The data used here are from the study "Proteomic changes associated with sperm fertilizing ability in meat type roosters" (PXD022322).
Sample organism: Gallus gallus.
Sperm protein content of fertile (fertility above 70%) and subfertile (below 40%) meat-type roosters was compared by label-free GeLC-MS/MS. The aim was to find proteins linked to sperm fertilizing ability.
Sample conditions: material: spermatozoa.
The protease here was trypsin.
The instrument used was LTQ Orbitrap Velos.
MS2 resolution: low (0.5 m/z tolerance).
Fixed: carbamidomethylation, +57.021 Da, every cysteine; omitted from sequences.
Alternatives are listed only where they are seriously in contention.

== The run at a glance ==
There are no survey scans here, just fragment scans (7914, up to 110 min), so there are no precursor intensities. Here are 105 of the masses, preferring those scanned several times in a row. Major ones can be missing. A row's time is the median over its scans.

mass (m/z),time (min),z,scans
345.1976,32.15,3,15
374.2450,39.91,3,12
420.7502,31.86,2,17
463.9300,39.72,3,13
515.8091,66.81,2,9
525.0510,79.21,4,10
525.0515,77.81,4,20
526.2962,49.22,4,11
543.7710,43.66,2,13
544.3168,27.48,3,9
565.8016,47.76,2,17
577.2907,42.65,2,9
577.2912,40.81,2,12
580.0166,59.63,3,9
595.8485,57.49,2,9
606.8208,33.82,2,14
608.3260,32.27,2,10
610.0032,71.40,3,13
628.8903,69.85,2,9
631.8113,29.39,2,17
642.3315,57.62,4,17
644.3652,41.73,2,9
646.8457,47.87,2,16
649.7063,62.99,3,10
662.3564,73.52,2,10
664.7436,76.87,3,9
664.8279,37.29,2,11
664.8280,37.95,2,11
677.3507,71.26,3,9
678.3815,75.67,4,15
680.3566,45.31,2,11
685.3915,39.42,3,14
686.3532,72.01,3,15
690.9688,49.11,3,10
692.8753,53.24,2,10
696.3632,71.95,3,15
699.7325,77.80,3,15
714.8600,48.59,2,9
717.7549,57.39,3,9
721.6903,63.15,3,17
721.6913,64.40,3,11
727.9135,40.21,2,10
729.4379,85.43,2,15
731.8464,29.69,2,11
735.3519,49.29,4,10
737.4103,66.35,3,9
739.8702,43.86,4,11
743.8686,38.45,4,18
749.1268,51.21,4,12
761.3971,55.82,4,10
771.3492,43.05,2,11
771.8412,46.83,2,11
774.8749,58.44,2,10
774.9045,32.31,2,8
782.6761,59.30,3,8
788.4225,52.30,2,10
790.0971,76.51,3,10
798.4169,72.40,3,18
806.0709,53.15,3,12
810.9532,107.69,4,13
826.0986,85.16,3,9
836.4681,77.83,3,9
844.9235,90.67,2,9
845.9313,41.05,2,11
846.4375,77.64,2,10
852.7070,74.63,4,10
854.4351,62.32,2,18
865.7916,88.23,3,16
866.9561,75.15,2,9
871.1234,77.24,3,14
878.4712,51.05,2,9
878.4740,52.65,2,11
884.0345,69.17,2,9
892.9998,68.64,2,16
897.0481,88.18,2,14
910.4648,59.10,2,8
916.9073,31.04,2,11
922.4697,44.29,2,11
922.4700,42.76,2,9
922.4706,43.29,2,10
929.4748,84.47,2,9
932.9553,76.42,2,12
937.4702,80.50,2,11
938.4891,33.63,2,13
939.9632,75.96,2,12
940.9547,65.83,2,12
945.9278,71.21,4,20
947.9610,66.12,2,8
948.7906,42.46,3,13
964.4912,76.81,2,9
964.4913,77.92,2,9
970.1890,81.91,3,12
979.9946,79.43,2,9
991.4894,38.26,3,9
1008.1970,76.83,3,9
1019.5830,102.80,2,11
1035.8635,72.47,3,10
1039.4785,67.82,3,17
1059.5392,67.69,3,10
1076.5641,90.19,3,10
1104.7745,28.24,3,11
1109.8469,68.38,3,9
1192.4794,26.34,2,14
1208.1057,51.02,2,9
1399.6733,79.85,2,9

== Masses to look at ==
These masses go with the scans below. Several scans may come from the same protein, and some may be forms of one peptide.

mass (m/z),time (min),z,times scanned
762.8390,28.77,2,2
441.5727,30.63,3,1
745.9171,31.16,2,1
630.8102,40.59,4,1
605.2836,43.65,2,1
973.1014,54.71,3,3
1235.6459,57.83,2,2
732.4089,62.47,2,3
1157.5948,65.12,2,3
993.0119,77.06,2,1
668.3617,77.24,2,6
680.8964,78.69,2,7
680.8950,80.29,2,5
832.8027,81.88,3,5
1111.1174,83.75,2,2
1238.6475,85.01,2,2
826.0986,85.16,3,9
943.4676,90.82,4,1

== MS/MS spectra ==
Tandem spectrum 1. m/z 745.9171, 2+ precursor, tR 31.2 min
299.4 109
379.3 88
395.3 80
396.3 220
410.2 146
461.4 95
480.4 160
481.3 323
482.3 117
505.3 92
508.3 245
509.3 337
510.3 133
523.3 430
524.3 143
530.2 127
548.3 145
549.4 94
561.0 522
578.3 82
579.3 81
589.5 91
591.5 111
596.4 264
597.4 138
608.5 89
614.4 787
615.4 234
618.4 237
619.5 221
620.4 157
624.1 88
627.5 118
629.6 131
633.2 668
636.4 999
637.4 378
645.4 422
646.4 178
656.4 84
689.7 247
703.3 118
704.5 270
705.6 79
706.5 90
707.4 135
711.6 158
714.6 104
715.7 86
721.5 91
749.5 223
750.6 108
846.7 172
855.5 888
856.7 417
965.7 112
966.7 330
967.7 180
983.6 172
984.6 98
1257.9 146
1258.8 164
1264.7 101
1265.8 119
Peptide call: LISGHQLPPSNLSK, near certain, 99%
From: 1-phosphatidylinositol 4,5-bisphosphate phosphodiesterase zeta-1 (PLCZ1, Q2VRL0)
Peaks accounted for:
- b6, 636.4
- y8, 855.5
- y12++, 633.2
- y10++, 561.0
- y6, 645.4
- y8 M+1, 856.7
- b6 M+1, 637.4
- y13++, 689.7
- b5, 508.3
- b6-H2O, 618.4
- b7, 749.5
- y6 M+1, 646.4
- y9, 983.6
- b8, 846.7
- a5, 480.4
- b12, 1257.9
- y5, 548.3
- b12++, 629.6
- b7 M+1, 750.6
- y12, 1264.7
- y9 M+1, 984.6
- y4, 461.4
- a7, 721.5
- y11++, 589.5

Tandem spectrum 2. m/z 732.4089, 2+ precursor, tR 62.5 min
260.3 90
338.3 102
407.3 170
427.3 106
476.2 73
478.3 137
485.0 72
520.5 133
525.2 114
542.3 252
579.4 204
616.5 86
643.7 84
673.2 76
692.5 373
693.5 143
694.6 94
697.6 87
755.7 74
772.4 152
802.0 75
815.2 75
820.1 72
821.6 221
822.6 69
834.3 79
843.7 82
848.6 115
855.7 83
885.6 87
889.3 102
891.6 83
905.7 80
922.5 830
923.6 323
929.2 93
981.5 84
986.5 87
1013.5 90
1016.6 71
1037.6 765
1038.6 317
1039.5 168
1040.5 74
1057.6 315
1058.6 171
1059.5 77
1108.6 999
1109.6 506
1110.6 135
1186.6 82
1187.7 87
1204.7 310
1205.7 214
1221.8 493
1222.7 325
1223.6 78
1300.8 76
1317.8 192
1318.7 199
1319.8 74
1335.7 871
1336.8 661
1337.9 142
Peptide call: KNLADTELTAFLK, near certain, 99%
From: 1-phosphatidylinositol 4,5-bisphosphate phosphodiesterase zeta-1 (PLCZ1, Q2VRL0)
Peaks accounted for:
- y10, 1108.6
- y12, 1335.7
- y8, 922.5
- y9, 1037.6
- y12 M+1, 1336.8
- y10 M+1, 1109.6
- y11, 1221.8
- y6, 692.5
- y11 M+1, 1222.7
- y8 M+1, 923.6
- y9 M+1, 1038.6
- b10, 1057.6
- b11, 1204.7
- b5, 542.3
- y7, 821.6
- b11 M+1, 1205.7
- y5, 579.4
- y12-NH3, 1318.7
- b12, 1317.8
- b10 M+1, 1058.6
- y3, 407.3
- b7, 772.4
- y6 M+1, 693.5
- y4, 478.3
- b5-NH3, 525.2
- b4, 427.3
- b3-H2O, 338.3
- y2, 260.3
- b8, 885.6
- b9, 986.5
- b11-NH3, 1187.7
- b11-H2O, 1186.6
- b12-NH3, 1300.8
- y12-NH3 M+1, 1319.8
- y7 M+1, 822.6

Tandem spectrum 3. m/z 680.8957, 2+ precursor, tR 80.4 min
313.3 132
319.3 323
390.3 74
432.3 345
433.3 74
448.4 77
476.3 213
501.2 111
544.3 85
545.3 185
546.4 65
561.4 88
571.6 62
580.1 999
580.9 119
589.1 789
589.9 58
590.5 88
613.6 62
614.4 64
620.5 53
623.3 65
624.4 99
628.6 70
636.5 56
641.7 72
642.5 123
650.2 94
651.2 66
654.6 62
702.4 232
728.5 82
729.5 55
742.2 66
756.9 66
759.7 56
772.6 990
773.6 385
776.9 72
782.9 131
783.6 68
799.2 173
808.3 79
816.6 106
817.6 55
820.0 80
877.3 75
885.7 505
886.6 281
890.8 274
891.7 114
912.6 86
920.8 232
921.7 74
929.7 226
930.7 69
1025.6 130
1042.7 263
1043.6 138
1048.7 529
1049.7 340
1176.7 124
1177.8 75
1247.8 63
Peptide call: IAQYLLNILGDK, near certain, 99%
From: 1-phosphatidylinositol 4,5-bisphosphate phosphodiesterase zeta-1 (PLCZ1, Q2VRL0)
Peaks accounted for:
- y10-H2O++, 580.1
- y7, 772.6
- y10++, 589.1
- y9, 1048.7
- y8, 885.7
- y7 M+1, 773.6
- y4, 432.3
- y9 M+1, 1049.7
- y3, 319.3
- y8 M+1, 886.6
- b9, 1042.7
- b6, 702.4
- b8, 929.7
- b4, 476.3
- y5, 545.3
- b9 M+1, 1043.6
- b3, 313.3
- b9-NH3, 1025.6
- y10, 1176.7
- y6-NH3, 642.5
- b7, 816.6
- y11++, 624.4
- a5, 561.4
- b8-NH3, 912.6
- a4, 448.4
- y10 M+1, 1177.8
- y4 M+1, 433.3
- b8 M+1, 930.7
- y5 M+1, 546.4
- y11, 1247.8
- b7 M+1, 817.6

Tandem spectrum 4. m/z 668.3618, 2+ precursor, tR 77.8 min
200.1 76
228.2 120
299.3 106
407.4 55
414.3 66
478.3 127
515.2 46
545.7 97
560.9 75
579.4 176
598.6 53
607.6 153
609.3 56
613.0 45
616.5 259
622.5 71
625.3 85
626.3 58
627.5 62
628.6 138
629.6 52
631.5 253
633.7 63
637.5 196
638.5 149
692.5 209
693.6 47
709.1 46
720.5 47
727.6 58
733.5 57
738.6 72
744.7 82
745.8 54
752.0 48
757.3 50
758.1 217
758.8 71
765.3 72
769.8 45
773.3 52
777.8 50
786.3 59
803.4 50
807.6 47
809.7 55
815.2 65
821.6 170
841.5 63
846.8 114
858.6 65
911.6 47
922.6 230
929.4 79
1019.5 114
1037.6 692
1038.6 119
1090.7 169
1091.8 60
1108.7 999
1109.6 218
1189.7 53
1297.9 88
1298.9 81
Compared with scan 2, this peptide measures about 128.09 Da lighter. Shared peaks include scan 2's y3, y4, y5, y6, y7, y8, y9 and y10. Shifted by that mass: scan 2's b4 to 299.3 (b3 here), b5 to 414.3 (b4 here), b8 to 757.3 (b7 here), b12 to 1189.7 (b11 here).
Peptide call: NLADTELTAFLK, near certain, 99%
From: 1-phosphatidylinositol 4,5-bisphosphate phosphodiesterase zeta-1 (PLCZ1, Q2VRL0)
Peaks accounted for:
- y10, 1108.7
- y9, 1037.6
- y8, 922.6
- y10 M+1, 1109.6
- y6, 692.5
- y5, 579.4
- y7, 821.6
- y10-H2O, 1090.7
- y4, 478.3
- b2, 228.2
- y9 M+1, 1038.6
- y9-H2O, 1019.5
- b3, 299.3
- b4, 414.3
- b8-NH3, 841.5
- b6-NH3, 627.5
- y10-H2O M+1, 1091.8
- y3, 407.4
- b11, 1189.7
- b7, 757.3
- b9-H2O, 911.6
- y6 M+1, 693.6
- b5, 515.2

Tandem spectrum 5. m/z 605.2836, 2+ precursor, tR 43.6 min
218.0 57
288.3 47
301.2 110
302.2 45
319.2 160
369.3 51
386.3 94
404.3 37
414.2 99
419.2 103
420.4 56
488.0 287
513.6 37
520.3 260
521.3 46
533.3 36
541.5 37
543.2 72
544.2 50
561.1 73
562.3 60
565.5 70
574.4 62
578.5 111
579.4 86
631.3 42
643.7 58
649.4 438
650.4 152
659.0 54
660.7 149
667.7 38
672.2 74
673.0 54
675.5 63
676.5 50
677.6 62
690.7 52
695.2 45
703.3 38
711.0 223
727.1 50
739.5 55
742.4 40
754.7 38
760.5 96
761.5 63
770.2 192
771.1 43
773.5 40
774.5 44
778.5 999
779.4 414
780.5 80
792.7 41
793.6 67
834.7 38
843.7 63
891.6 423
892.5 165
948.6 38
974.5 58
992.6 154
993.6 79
Peptide call: CGTIEETMLR, near certain, 99%
From: 1-phosphatidylinositol 4,5-bisphosphate phosphodiesterase zeta-1 (PLCZ1, Q2VRL0)
Peaks accounted for:
- y6, 778.5
- y5, 649.4
- y7, 891.6
- y6 M+1, 779.4
- y8-H2O++, 488.0
- y4, 520.3
- y7 M+1, 892.5
- b3, 319.2
- y8, 992.6
- y5 M+1, 650.4
- b3-H2O, 301.2
- y3, 419.2
- b4-H2O, 414.2
- y6-H2O, 760.5
- y8 M+1, 993.6
- b5-H2O, 543.2
- y8-H2O, 974.5
- b2, 218.0
- y2, 288.3
- y4 M+1, 521.3
- y5-H2O, 631.3
- b7-H2O, 773.5
- a4, 404.3
- a5, 533.3

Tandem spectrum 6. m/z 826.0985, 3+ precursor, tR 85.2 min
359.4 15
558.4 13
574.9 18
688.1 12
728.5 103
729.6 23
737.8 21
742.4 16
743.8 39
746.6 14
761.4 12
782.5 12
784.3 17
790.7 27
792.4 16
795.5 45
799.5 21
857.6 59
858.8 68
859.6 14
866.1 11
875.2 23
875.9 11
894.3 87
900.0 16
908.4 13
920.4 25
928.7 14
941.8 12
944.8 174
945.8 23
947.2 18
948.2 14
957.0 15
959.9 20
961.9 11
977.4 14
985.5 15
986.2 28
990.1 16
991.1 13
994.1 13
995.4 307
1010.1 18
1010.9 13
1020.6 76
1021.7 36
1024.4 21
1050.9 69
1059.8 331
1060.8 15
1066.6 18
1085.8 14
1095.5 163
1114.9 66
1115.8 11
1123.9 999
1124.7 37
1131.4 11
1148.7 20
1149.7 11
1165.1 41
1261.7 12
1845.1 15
Peptide call: TEGAETTALEVILKYEPIDEVR, near certain, 99%
From: 1-phosphatidylinositol 4,5-bisphosphate phosphodiesterase zeta-1 (PLCZ1, Q2VRL0)
Peaks accounted for:
- y20++, 1123.9
- y18++, 1059.8
- y17++, 995.4
- y16++, 944.8
- y19++, 1095.5
- y6, 728.5
- y15++, 894.3
- y8, 1020.6
- y14++, 858.8
- y7, 857.6
- y8 M+1, 1021.7
- y17-H2O++, 986.2
- b16++, 875.2
- y6 M+1, 729.6
- y12++, 737.8
- y9, 1148.7
- y9 M+1, 1149.7

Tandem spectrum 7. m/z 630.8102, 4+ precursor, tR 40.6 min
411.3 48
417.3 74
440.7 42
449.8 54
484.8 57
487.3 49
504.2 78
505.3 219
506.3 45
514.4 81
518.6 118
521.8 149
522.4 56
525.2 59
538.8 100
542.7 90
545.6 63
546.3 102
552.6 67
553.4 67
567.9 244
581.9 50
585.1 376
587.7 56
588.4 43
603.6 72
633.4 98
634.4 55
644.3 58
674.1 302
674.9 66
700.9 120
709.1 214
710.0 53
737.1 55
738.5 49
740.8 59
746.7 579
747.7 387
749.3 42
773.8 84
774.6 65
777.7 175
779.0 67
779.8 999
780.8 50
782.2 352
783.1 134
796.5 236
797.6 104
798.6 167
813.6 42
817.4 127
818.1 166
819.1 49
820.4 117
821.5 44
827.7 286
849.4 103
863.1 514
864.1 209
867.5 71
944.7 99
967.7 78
Peptide call: AIVHRNEFHEIFCAYSENRK, near certain, 99%
From: 1-phosphatidylinositol 4,5-bisphosphate phosphodiesterase zeta-1 (PLCZ1, Q2VRL0)
Peaks accounted for:
- y18+++, 779.8
- y17+++, 746.7
- b14++, 863.1
- b11++, 674.1
- b13++, 827.7
- y13+++, 567.9
- y6, 796.5
- y11++, 709.1
- y12++, 777.7
- b7, 820.4
- y6 M+1, 797.6
- y7-H2O, 849.4
- y4, 546.3
- b15++, 944.7
- y5, 633.4
- y8++, 514.4
- y3, 417.3
- y7, 867.5
- y10++, 644.3
- b7 M+1, 821.5

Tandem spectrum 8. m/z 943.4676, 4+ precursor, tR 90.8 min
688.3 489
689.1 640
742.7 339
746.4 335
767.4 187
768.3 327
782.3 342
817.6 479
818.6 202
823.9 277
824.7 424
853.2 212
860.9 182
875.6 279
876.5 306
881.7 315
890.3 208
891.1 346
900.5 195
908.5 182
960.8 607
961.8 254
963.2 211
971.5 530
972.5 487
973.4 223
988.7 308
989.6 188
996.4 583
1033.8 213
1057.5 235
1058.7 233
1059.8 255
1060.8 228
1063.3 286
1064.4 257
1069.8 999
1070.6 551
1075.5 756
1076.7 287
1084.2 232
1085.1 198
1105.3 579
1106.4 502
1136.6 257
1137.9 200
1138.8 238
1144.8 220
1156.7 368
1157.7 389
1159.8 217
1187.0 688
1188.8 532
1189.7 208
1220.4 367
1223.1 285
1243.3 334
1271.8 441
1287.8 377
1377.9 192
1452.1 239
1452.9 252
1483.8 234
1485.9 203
Peptide call: ITFCSVIHVVDKYAFAASDYPVVLSLENHCSTK, near certain, 99%
From: 1-phosphatidylinositol 4,5-bisphosphate phosphodiesterase zeta-1 (PLCZ1, Q2VRL0)
Peaks accounted for:
- y19++, 1069.8
- y9, 1075.5
- y17++, 960.8
- y18++, 996.4
- y20++, 1105.3
- y10, 1188.8
- b14++, 817.6
- b11, 1271.8
- y11, 1287.8
- b10, 1156.7
- b15++, 891.1
- b13++, 782.3
- y13++, 742.7
- y6, 746.4
- y15++, 881.7
- y8, 988.7
- y9 M+1, 1076.7
- b19++, 1063.3
- y7, 875.6
- b10-H2O, 1138.8
- y9-H2O or b9, 1057.5
- y13, 1483.8
- y29+++, 1084.2
- b20++, 1144.8
- y10 M+1, 1189.7
- y8 M+1, 989.6

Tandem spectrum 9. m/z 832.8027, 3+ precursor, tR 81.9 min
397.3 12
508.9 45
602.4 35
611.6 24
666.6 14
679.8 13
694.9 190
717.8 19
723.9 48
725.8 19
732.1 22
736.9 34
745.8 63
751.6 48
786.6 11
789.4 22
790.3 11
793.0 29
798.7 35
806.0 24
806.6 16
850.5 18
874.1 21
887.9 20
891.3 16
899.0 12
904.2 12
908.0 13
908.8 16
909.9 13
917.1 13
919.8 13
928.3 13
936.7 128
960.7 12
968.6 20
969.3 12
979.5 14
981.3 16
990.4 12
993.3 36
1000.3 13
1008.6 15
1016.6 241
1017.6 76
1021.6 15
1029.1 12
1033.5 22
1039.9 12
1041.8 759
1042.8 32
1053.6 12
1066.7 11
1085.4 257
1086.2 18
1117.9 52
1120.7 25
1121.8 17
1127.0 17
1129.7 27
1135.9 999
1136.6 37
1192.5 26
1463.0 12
Peptide call: LLTSPIGDIEVTQLPSPEALKFK, near certain, 99%
From: 1-phosphatidylinositol 4,5-bisphosphate phosphodiesterase zeta-1 (PLCZ1, Q2VRL0)
Peaks accounted for:
- y21++, 1135.9
- y19++, 1041.8
- y20++, 1085.4
- y9, 1016.6
- y19+++, 694.9
- y17++, 936.7
- y9 M+1, 1017.6
- y20+++, 723.9
- y9++, 508.9
- y18++, 993.3
- y10, 1129.7
- y22++, 1192.5
- b11-H2O, 1120.7
- b12-H2O++, 611.6
- b14-H2O++, 732.1
- b11-H2O M+1, 1121.8

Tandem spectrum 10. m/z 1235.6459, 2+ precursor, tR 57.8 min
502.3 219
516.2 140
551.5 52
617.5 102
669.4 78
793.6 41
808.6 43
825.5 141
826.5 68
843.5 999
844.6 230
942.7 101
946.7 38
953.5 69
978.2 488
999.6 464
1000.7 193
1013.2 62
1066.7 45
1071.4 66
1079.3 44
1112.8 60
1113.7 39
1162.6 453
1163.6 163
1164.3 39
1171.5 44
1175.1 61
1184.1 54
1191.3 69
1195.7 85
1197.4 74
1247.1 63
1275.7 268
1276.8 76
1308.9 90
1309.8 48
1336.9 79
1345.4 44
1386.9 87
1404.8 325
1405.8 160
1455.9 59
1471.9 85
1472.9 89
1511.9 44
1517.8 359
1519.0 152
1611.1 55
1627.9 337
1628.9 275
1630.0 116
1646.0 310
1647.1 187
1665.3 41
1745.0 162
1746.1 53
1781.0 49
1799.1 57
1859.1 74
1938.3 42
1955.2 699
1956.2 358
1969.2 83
Peptide call: SNKADPLVQLEIYGVPEDQAKR, near certain, 99%
From: 1-phosphatidylinositol 4,5-bisphosphate phosphodiesterase zeta-1 (PLCZ1, Q2VRL0)
Peaks accounted for:
- y7, 843.5
- y17, 1955.2
- y17++, 978.2
- y9, 999.6
- y10, 1162.6
- y13, 1517.8
- y17 M+1, 1956.2
- b15, 1627.9
- y12, 1404.8
- y14, 1646.0
- y11, 1275.7
- y7 M+1, 844.6
- y4, 502.3
- y9 M+1, 1000.7
- y14 M+1, 1647.1
- y10 M+1, 1163.6
- y15, 1745.0
- y12 M+1, 1405.8
- y13 M+1, 1519.0
- b8, 825.5
- b5, 516.2
- y5, 617.5
- y8, 942.7
- b12, 1308.9
- b13 M+1, 1472.9
- b13, 1471.9
- b11, 1195.7
- b18, 1969.2
- y11 M+1, 1276.8
- b9, 953.5
- y15 M+1, 1746.1
- b12 M+1, 1309.8
- b10, 1066.7
- b14-NH3, 1511.9
- b8-NH3, 808.6

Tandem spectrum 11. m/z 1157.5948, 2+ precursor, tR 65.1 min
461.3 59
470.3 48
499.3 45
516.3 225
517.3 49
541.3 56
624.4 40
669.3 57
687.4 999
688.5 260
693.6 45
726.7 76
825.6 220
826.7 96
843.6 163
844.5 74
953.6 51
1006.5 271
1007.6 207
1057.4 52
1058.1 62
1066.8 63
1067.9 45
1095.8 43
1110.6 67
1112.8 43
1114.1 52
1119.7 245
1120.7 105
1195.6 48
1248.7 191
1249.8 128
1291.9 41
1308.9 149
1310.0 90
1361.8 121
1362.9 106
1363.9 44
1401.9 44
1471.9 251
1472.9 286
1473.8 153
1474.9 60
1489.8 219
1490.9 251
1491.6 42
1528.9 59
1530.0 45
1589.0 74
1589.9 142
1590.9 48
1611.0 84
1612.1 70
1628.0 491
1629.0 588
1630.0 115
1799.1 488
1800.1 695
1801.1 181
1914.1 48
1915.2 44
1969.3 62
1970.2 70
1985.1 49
Against scan 10, this peptide measures about 156.10 Da lighter. Shared peaks include scan 10's b5, b8, b9, b10, b12, b13, b15 and b18. Shifted by that mass: that scan's y5 to 461.3 (y4 here), y7 to 687.4 (y6 here), y9 to 843.6 (y8 here), y10 to 1006.5 (y9 here), y11 to 1119.7 (y10 here).
Peptide call: SNKADPLVQLEIYGVPEDQAK, near certain, 99%
From: 1-phosphatidylinositol 4,5-bisphosphate phosphodiesterase zeta-1 (PLCZ1, Q2VRL0)
Peaks accounted for:
- y6, 687.4
- b15 M+1, 1629.0
- b15, 1628.0
- y16, 1799.1
- y13-NH3, 1472.9
- y9, 1006.5
- y6 M+1, 688.5
- b13, 1471.9
- y13 M+1, 1490.9
- y10, 1119.7
- b5, 516.3
- b8, 825.6
- y13, 1489.8
- y9 M+1, 1007.6
- y11, 1248.7
- y8, 843.6
- y13-NH3 M+1, 1473.8
- b12, 1308.9
- y11 M+1, 1249.8
- y12, 1361.8
- y12 M+1, 1362.9
- y10 M+1, 1120.7
- b8 M+1, 826.7
- b12 M+1, 1310.0
- b15-NH3, 1611.0
- y14, 1589.0
- y8 M+1, 844.5
- b15-NH3 M+1, 1612.1
- b18 M+1, 1970.2
- b10, 1066.8
- b18, 1969.3
- y4, 461.3
- b14, 1528.9
- y6-H2O, 669.3
- y19++, 1057.4
- y20++, 1114.1
- b9, 953.6
- b5 M+1, 517.3
- y18, 1985.1
- y17, 1914.1
- b10 M+1, 1067.9
- b14 M+1, 1530.0
- b5-NH3, 499.3
- y17 M+1, 1915.2
- b12-NH3, 1291.9

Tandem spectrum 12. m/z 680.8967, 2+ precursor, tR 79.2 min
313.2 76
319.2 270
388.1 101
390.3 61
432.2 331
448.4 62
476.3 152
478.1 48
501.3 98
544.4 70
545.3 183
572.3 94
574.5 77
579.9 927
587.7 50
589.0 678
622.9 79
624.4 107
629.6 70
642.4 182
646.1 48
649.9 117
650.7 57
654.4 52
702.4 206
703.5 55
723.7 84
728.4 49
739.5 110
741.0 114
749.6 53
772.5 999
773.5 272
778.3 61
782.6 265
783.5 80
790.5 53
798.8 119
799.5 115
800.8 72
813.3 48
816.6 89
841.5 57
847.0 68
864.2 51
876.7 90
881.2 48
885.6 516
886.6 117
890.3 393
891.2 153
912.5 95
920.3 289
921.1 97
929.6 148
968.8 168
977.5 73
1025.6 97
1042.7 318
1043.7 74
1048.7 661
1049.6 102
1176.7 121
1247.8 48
Same precursor as scan 3. Recurring here: that scan's y5, y7, y8, y9, y10, y10++, y11 and y11++.
Peptide call: IAQYLLNILGDK, near certain, 99%
From: 1-phosphatidylinositol 4,5-bisphosphate phosphodiesterase zeta-1 (PLCZ1, Q2VRL0)
Peaks accounted for:
- y7, 772.5
- y10-H2O++, 579.9
- y10++, 589.0
- y9, 1048.7
- y8, 885.6
- y4, 432.2
- b9, 1042.7
- y7 M+1, 773.5
- y3, 319.2
- b6, 702.4
- y5, 545.3
- y6-NH3, 642.4
- b4, 476.3
- b8, 929.6
- y10, 1176.7
- y8 M+1, 886.6
- b7-NH3, 799.5
- y11++, 624.4
- y9 M+1, 1049.6
- b9-NH3, 1025.6
- b8-NH3, 912.5
- b5-NH3, 572.3
- b7, 816.6
- b3, 313.2
- b9 M+1, 1043.7
- a4, 448.4
- b6 M+1, 703.5
- y11, 1247.8

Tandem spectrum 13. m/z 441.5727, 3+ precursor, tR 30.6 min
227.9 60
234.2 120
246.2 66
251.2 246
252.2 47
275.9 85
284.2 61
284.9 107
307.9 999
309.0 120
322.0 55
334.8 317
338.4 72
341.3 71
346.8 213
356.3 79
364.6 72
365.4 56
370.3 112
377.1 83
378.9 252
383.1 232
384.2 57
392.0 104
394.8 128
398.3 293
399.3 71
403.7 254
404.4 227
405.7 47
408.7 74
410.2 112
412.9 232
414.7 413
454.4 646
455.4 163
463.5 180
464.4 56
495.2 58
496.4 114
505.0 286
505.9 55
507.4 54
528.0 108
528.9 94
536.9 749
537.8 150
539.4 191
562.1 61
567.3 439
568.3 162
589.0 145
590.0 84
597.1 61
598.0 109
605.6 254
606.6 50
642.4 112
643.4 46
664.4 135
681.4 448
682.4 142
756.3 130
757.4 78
Peptide call: LHM[+15.9949]PFNLAHVK, near certain, 99%
From: 1-phosphatidylinositol 4,5-bisphosphate phosphodiesterase zeta-1 (PLCZ1, Q2VRL0)
Peaks accounted for:
- y9++, 536.9
- y4, 454.4
- y6, 681.4
- y5, 567.3
- y7++, 414.7
- b3, 398.3
- y10++, 605.6
- b6++, 378.9
- b2, 251.2
- y3, 383.1
- b9++, 539.4
- y8++, 463.5
- y4 M+1, 455.4
- y5 M+1, 568.3
- b10++, 589.0
- y6 M+1, 682.4
- b6, 756.3
- b5, 642.4
- b6 M+1, 757.4
- y6++, 341.3
- b3 M+1, 399.3
- y2, 246.2
- y5++, 284.2
- b4, 495.2
- y3 M+1, 384.2
- b5 M+1, 643.4

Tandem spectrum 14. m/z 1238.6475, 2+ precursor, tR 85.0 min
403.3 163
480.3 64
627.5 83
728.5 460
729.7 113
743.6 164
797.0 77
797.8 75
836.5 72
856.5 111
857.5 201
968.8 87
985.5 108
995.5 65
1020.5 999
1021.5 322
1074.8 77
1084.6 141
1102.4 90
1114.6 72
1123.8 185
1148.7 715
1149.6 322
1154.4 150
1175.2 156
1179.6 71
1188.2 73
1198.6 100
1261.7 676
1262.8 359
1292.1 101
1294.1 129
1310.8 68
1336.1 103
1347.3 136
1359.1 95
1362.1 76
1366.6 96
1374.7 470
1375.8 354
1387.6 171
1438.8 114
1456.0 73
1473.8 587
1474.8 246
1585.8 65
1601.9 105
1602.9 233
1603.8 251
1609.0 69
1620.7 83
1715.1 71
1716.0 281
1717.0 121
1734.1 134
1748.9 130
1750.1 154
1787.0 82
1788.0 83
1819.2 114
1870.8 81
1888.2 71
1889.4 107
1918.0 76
The same neutral mass as scan 6, in a different charge state and at about the same time. The peaks in common include scan 6's y6, y7, y8, y9, y17++ and y20++.
Peptide call: TEGAETTALEVILKYEPIDEVR, near certain, 99%
From: 1-phosphatidylinositol 4,5-bisphosphate phosphodiesterase zeta-1 (PLCZ1, Q2VRL0)
Peaks accounted for:
- y8, 1020.5
- y9, 1148.7
- y10, 1261.7
- y12, 1473.8
- y11, 1374.7
- y6, 728.5
- y10 M+1, 1262.8
- y11 M+1, 1375.8
- y8 M+1, 1021.5
- y9 M+1, 1149.6
- y14, 1716.0
- y12 M+1, 1474.8
- y13 or b15-NH3, 1602.9
- y7, 857.5
- y20++, 1123.8
- y3, 403.3
- b16 M+1, 1750.1
- b11-H2O, 1084.6
- b16, 1748.9
- y14 M+1, 1717.0
- b14-H2O, 1438.8
- y6 M+1, 729.7
- b9-H2O, 856.5
- b10-H2O, 985.5
- b15-H2O, 1601.9
- b20++ or b11, 1102.4
- y15 M+1, 1788.0
- y15, 1787.0
- a11, 1074.8
- y12-H2O, 1456.0
- y21++, 1188.2
- y20-H2O++, 1114.6
- y16, 1888.2
- b13-H2O, 1310.8
- y17++, 995.5
- y13-NH3, 1585.8

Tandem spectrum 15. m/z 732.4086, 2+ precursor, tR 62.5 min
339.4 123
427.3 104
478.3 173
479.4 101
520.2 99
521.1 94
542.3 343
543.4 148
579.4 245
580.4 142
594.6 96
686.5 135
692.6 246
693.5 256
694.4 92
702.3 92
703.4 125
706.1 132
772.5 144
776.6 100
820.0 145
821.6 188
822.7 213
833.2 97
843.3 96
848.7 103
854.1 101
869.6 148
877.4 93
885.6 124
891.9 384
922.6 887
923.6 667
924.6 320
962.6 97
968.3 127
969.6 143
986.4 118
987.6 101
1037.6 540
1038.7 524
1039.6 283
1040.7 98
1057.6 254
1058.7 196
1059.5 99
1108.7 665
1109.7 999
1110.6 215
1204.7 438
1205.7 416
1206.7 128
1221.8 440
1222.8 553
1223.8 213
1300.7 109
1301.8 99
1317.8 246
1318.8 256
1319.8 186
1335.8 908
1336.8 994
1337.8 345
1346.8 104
Same precursor as scan 2 and at about the same time. Recurring here: scan 2's y5, y6, y7, y8, y9, y10, y11 and y12.
Peptide call: KNLADTELTAFLK, near certain, 99%
From: 1-phosphatidylinositol 4,5-bisphosphate phosphodiesterase zeta-1 (PLCZ1, Q2VRL0)
Peaks accounted for:
- y12, 1335.8
- y8, 922.6
- y8 M+1, 923.6
- y10, 1108.7
- y9, 1037.6
- y11, 1221.8
- b11, 1204.7
- b11 M+1, 1205.7
- b5, 542.3
- y12-NH3, 1318.8
- b10, 1057.6
- y6, 692.6
- b12, 1317.8
- y5, 579.4
- b10 M+1, 1058.7
- y7, 821.6
- y12-NH3 M+1, 1319.8
- y4, 478.3
- b5 M+1, 543.4
- b7, 772.5
- b9-NH3, 969.6
- b8, 885.6
- b12-NH3, 1300.7
- b4, 427.3
- b12-NH3 M+1, 1301.8

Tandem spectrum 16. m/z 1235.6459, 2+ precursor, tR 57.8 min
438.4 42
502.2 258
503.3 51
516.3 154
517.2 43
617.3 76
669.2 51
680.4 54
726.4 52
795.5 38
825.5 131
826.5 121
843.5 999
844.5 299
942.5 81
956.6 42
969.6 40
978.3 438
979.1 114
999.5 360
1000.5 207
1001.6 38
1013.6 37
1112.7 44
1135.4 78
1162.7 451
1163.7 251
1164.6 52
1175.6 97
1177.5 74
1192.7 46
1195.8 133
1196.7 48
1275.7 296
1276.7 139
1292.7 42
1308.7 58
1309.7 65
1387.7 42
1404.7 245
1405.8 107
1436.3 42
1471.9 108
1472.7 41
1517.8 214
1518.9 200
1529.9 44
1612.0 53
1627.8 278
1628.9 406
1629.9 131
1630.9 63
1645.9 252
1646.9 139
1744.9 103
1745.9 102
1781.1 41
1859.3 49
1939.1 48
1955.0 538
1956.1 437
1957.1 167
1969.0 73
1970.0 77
Same precursor as scan 10 and at about the same time. Shared peaks include that scan's y10, y11, y12, y13, y14, y15, y17 and y17++.
Peptide call: SNKADPLVQLEIYGVPEDQAKR, near certain, 99%
From: 1-phosphatidylinositol 4,5-bisphosphate phosphodiesterase zeta-1 (PLCZ1, Q2VRL0)
Peaks accounted for:
- y7, 843.5
- y17, 1955.0
- y10, 1162.7
- y17++, 978.3
- y17 M+1, 1956.1
- y14-NH3, 1628.9
- y9, 999.5
- y7 M+1, 844.5
- y11, 1275.7
- b15, 1627.8
- y4, 502.2
- y14, 1645.9
- y10 M+1, 1163.7
- y12, 1404.7
- y13, 1517.8
- y9 M+1, 1000.5
- y13 M+1, 1518.9
- b5, 516.3
- y11 M+1, 1276.7
- y14 M+1, 1646.9
- b11, 1195.8
- y14-NH3 M+1, 1629.9
- b8, 825.5
- b13, 1471.9
- y12 M+1, 1405.8
- y15, 1744.9
- y15 M+1, 1745.9
- y8, 942.5
- y20++, 1135.4
- b18 M+1, 1970.0
- y5, 617.3
- b11-H2O, 1177.5
- b18, 1969.0
- b12, 1308.7
- b7, 726.4
- y4 M+1, 503.3
- b11 M+1, 1196.7
- b5 M+1, 517.2
- y12-NH3, 1387.7

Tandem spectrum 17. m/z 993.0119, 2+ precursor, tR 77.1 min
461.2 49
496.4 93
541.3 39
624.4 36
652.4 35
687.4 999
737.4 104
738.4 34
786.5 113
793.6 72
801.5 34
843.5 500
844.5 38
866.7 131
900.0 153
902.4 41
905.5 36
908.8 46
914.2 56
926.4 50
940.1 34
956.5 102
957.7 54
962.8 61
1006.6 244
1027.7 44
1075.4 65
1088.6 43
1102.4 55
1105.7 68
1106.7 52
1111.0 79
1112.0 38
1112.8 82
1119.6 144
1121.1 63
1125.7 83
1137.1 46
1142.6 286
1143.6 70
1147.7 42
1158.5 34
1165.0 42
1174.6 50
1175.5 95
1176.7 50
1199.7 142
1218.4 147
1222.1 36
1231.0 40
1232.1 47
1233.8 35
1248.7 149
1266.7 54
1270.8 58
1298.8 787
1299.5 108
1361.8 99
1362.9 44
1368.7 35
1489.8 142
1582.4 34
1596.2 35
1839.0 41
Against scan 11, the neutral mass is about 329.17 Da lighter. The peaks in common include scan 11's y4, y6, y8, y9, y10, y11, y12 and y13. Moved by the same mass: that scan's b8 to 496.4 (b5 here), b9 to 624.4 (b6 here), b10 to 737.4 (b7 here), b13 to 1142.6 (b10 here), b14 to 1199.7 (b11 here).
Peptide call: ADPLVQLEIYGVPEDQAK, near certain, 99%
From: 1-phosphatidylinositol 4,5-bisphosphate phosphodiesterase zeta-1 (PLCZ1, Q2VRL0)
Peaks accounted for:
- y6, 687.4
- b12, 1298.8
- y8, 843.5
- b10, 1142.6
- y9, 1006.6
- y16++, 900.0
- y11, 1248.7
- y10, 1119.6
- b11, 1199.7
- y13, 1489.8
- b8, 866.7
- y7, 786.5
- b7, 737.4
- y12, 1361.8
- b5, 496.4
- b10-NH3, 1125.7
- b10 M+1, 1143.6
- a12, 1270.8
- y4, 461.2
- y12 M+1, 1362.9
- b17, 1839.0
- y8 M+1, 844.5
- b6, 624.4
- b7 M+1, 738.4

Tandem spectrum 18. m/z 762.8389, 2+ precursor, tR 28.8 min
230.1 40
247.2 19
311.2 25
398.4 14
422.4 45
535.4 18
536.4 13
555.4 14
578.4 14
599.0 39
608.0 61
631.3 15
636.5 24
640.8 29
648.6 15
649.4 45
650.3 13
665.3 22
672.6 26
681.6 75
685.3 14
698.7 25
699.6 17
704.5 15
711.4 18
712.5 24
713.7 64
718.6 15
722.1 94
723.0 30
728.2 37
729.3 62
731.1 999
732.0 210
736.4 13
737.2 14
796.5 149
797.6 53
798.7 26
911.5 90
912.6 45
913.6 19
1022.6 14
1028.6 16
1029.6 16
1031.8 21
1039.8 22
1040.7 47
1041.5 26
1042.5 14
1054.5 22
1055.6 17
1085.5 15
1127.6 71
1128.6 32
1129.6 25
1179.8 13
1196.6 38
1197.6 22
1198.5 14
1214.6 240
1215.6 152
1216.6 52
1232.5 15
Peptide call: YM[+15.9949]SSEDCTIFKK, near certain, 99%
From: 1-phosphatidylinositol 4,5-bisphosphate phosphodiesterase zeta-1 (PLCZ1, Q2VRL0)
Peaks accounted for:
- y10, 1214.6
- y10 M+1, 1215.6
- y6, 796.5
- y7, 911.5
- y9, 1127.6
- b6, 729.3
- y10++, 608.0
- y6 M+1, 797.6
- y8, 1040.7
- y7 M+1, 912.6
- y3, 422.4
- y10-H2O, 1196.6
- y9 M+1, 1128.6
- y8 M+1, 1041.5
- b2, 311.2
- y5, 636.5
- y4, 535.4

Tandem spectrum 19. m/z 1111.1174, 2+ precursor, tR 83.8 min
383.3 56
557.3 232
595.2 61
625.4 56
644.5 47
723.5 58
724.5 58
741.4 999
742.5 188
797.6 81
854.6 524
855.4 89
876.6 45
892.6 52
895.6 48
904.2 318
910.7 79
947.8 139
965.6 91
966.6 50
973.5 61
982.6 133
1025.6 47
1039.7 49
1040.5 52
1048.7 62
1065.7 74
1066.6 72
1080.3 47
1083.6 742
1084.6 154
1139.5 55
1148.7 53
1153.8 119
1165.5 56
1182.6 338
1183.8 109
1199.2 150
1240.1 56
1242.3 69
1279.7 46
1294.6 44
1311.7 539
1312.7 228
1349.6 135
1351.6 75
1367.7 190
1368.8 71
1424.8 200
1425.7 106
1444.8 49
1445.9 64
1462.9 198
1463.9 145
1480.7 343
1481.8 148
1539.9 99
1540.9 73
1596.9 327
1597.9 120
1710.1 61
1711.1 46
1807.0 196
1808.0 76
Relative to scan 9, this peptide measures about 275.17 Da lighter. Shifted by that mass, divided by the ion's charge: that scan's y9 to 741.4 (y7 here), y10 to 854.6 (y8 here), y19++ to 904.2 (y17++ here), y20++ to 947.8 (y18++ here).
Peptide call: LLTSPIGDIEVTQLPSPEALK, near certain, 99%
From: 1-phosphatidylinositol 4,5-bisphosphate phosphodiesterase zeta-1 (PLCZ1, Q2VRL0)
Peaks accounted for:
- y7, 741.4
- y10, 1083.6
- y12, 1311.7
- y8, 854.6
- b14, 1480.7
- y11, 1182.6
- y15, 1596.9
- y17++, 904.2
- y5, 557.3
- y12 M+1, 1312.7
- y13, 1424.8
- b14-H2O, 1462.9
- y17, 1807.0
- b13, 1367.7
- y7 M+1, 742.5
- y10 M+1, 1084.6
- b14 M+1, 1481.8
- b14-H2O M+1, 1463.9
- y18++, 947.8
- b13-H2O, 1349.6
- y9, 982.6
- y15 M+1, 1597.9
- y11 M+1, 1183.8
- y13 M+1, 1425.7
- y14, 1539.9
- y8 M+1, 855.4
- b8, 797.6
- b9, 910.7
- y17 M+1, 1808.0
- y10-H2O, 1065.7
- y14 M+1, 1540.9
- b13 M+1, 1368.8
- y16, 1710.1
- y7-H2O, 723.5
- b6, 625.4
- b9-H2O, 892.6
- b10, 1039.7
- y6, 644.5
- y16 M+1, 1711.1
- y12-NH3, 1294.6

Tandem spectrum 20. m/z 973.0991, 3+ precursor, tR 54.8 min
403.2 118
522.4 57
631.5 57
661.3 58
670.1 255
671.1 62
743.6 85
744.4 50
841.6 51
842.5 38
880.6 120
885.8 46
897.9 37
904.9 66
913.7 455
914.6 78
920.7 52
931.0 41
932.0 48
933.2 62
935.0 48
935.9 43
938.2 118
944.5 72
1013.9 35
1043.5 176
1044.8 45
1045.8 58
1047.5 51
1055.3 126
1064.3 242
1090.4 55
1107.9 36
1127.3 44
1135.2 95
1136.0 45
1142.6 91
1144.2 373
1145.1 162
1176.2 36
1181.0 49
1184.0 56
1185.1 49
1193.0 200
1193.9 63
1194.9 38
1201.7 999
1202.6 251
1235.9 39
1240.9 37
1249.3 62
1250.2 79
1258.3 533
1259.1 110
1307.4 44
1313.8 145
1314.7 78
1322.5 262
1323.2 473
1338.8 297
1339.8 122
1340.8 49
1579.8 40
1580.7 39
Peptide call: CLEIDCWDGSNNDPVVYHGHTLTSK, near certain, 99%
From: 1-phosphatidylinositol 4,5-bisphosphate phosphodiesterase zeta-1 (PLCZ1, Q2VRL0)
Peaks accounted for:
- y21++, 1201.7
- y22++, 1258.3
- y17++, 913.7
- y20++, 1144.2
- y12, 1338.8
- y23++ or a11, 1322.5
- y12++, 670.1
- y19++, 1064.3
- y21-NH3++ or y21-H2O++, 1193.0
- y9, 1043.5
- y23-H2O++, 1313.8
- y19-H2O++, 1055.3
- y12 M+1, 1339.8
- y8, 880.6
- b16++, 938.2
- b3, 403.2
- y20-H2O++, 1135.2
- y10, 1142.6
- y7, 743.6
- y9++, 522.4
- b5, 631.5
- y15++, 841.6
- y7 M+1, 744.4
- b13, 1579.8
- b13 M+1, 1580.7

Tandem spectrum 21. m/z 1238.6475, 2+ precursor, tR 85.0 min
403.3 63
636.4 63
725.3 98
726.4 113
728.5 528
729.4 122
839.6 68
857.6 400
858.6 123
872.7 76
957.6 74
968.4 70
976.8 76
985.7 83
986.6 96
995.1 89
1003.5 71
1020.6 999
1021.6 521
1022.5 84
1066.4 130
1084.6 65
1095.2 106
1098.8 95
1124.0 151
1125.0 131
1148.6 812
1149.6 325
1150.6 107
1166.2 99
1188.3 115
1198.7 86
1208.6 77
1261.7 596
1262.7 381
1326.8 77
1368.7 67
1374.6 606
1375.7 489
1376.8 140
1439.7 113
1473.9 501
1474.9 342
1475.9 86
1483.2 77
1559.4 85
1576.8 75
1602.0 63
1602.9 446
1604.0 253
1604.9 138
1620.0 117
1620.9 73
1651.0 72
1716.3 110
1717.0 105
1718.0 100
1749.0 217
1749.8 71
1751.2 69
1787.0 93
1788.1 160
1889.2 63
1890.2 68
Same precursor as scan 14 and at about the same time. Recurring here: scan 14's y8, y9, y10, y11, y12, y15, y17++ and y21++.
Peptide call: TEGAETTALEVILKYEPIDEVR, near certain, 99%
From: 1-phosphatidylinositol 4,5-bisphosphate phosphodiesterase zeta-1 (PLCZ1, Q2VRL0)
Peaks accounted for:
- y8, 1020.6
- y9, 1148.6
- y11, 1374.6
- y10, 1261.7
- y6, 728.5
- y8 M+1, 1021.6
- y12, 1473.9
- y11 M+1, 1375.7
- y13, 1602.9
- y7, 857.6
- y10 M+1, 1262.7
- y12 M+1, 1474.9
- y9 M+1, 1149.6
- y13 M+1, 1604.0
- b16, 1749.0
- y7 M+1, 858.6
- y6 M+1, 729.4
- b15, 1620.0
- y21++, 1188.3
- b14-NH3, 1439.7
- y19++, 1095.2
- y15, 1787.0
- y17++, 995.1
- b12-NH3, 1198.7
- b15 M+1, 1620.9
- b16 M+1, 1749.8
- b11-H2O, 1084.6
- b15-H2O, 1602.0
- y3, 403.3

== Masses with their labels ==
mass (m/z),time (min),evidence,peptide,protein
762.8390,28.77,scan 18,YM[+15.9949]SSEDCTIFKK,PLCZ1
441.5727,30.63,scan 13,LHM[+15.9949]PFNLAHVK,PLCZ1
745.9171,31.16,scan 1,LISGHQLPPSNLSK,PLCZ1
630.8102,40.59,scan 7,AIVHRNEFHEIFCAYSENRK,PLCZ1
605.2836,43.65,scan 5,CGTIEETMLR,PLCZ1
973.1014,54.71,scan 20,CLEIDCWDGSNNDPVVYHGHTLTSK,PLCZ1
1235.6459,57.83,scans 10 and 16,SNKADPLVQLEIYGVPEDQAKR,PLCZ1
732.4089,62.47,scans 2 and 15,KNLADTELTAFLK,PLCZ1
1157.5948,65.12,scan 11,SNKADPLVQLEIYGVPEDQAK,PLCZ1
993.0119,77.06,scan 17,ADPLVQLEIYGVPEDQAK,PLCZ1
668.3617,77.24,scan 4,NLADTELTAFLK,PLCZ1
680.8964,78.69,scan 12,IAQYLLNILGDK,PLCZ1
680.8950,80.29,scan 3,IAQYLLNILGDK,PLCZ1
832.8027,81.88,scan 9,LLTSPIGDIEVTQLPSPEALKFK,PLCZ1
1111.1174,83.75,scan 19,LLTSPIGDIEVTQLPSPEALK,PLCZ1
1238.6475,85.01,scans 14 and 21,TEGAETTALEVILKYEPIDEVR,PLCZ1
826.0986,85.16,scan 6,TEGAETTALEVILKYEPIDEVR,PLCZ1
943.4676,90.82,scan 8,ITFCSVIHVVDKYAFAASDYPVVLSLENHCSTK,PLCZ1

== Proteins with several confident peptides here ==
- Scans 1, 2, 3, 4, 5, 6, 7, 8, 9, 10, 11, 12, 13, 14, 15, 16, 17, 18, 19, 20 and 21: 16 peptides of 1-phosphatidylinositol 4,5-bisphosphate phosphodiesterase zeta-1 (PLCZ1, Q2VRL0). These scans cover residues 32-42, 68-99, 105-126, 139-150, 200-257, 262-296, 304-313 and 517-552 of its 637 residues.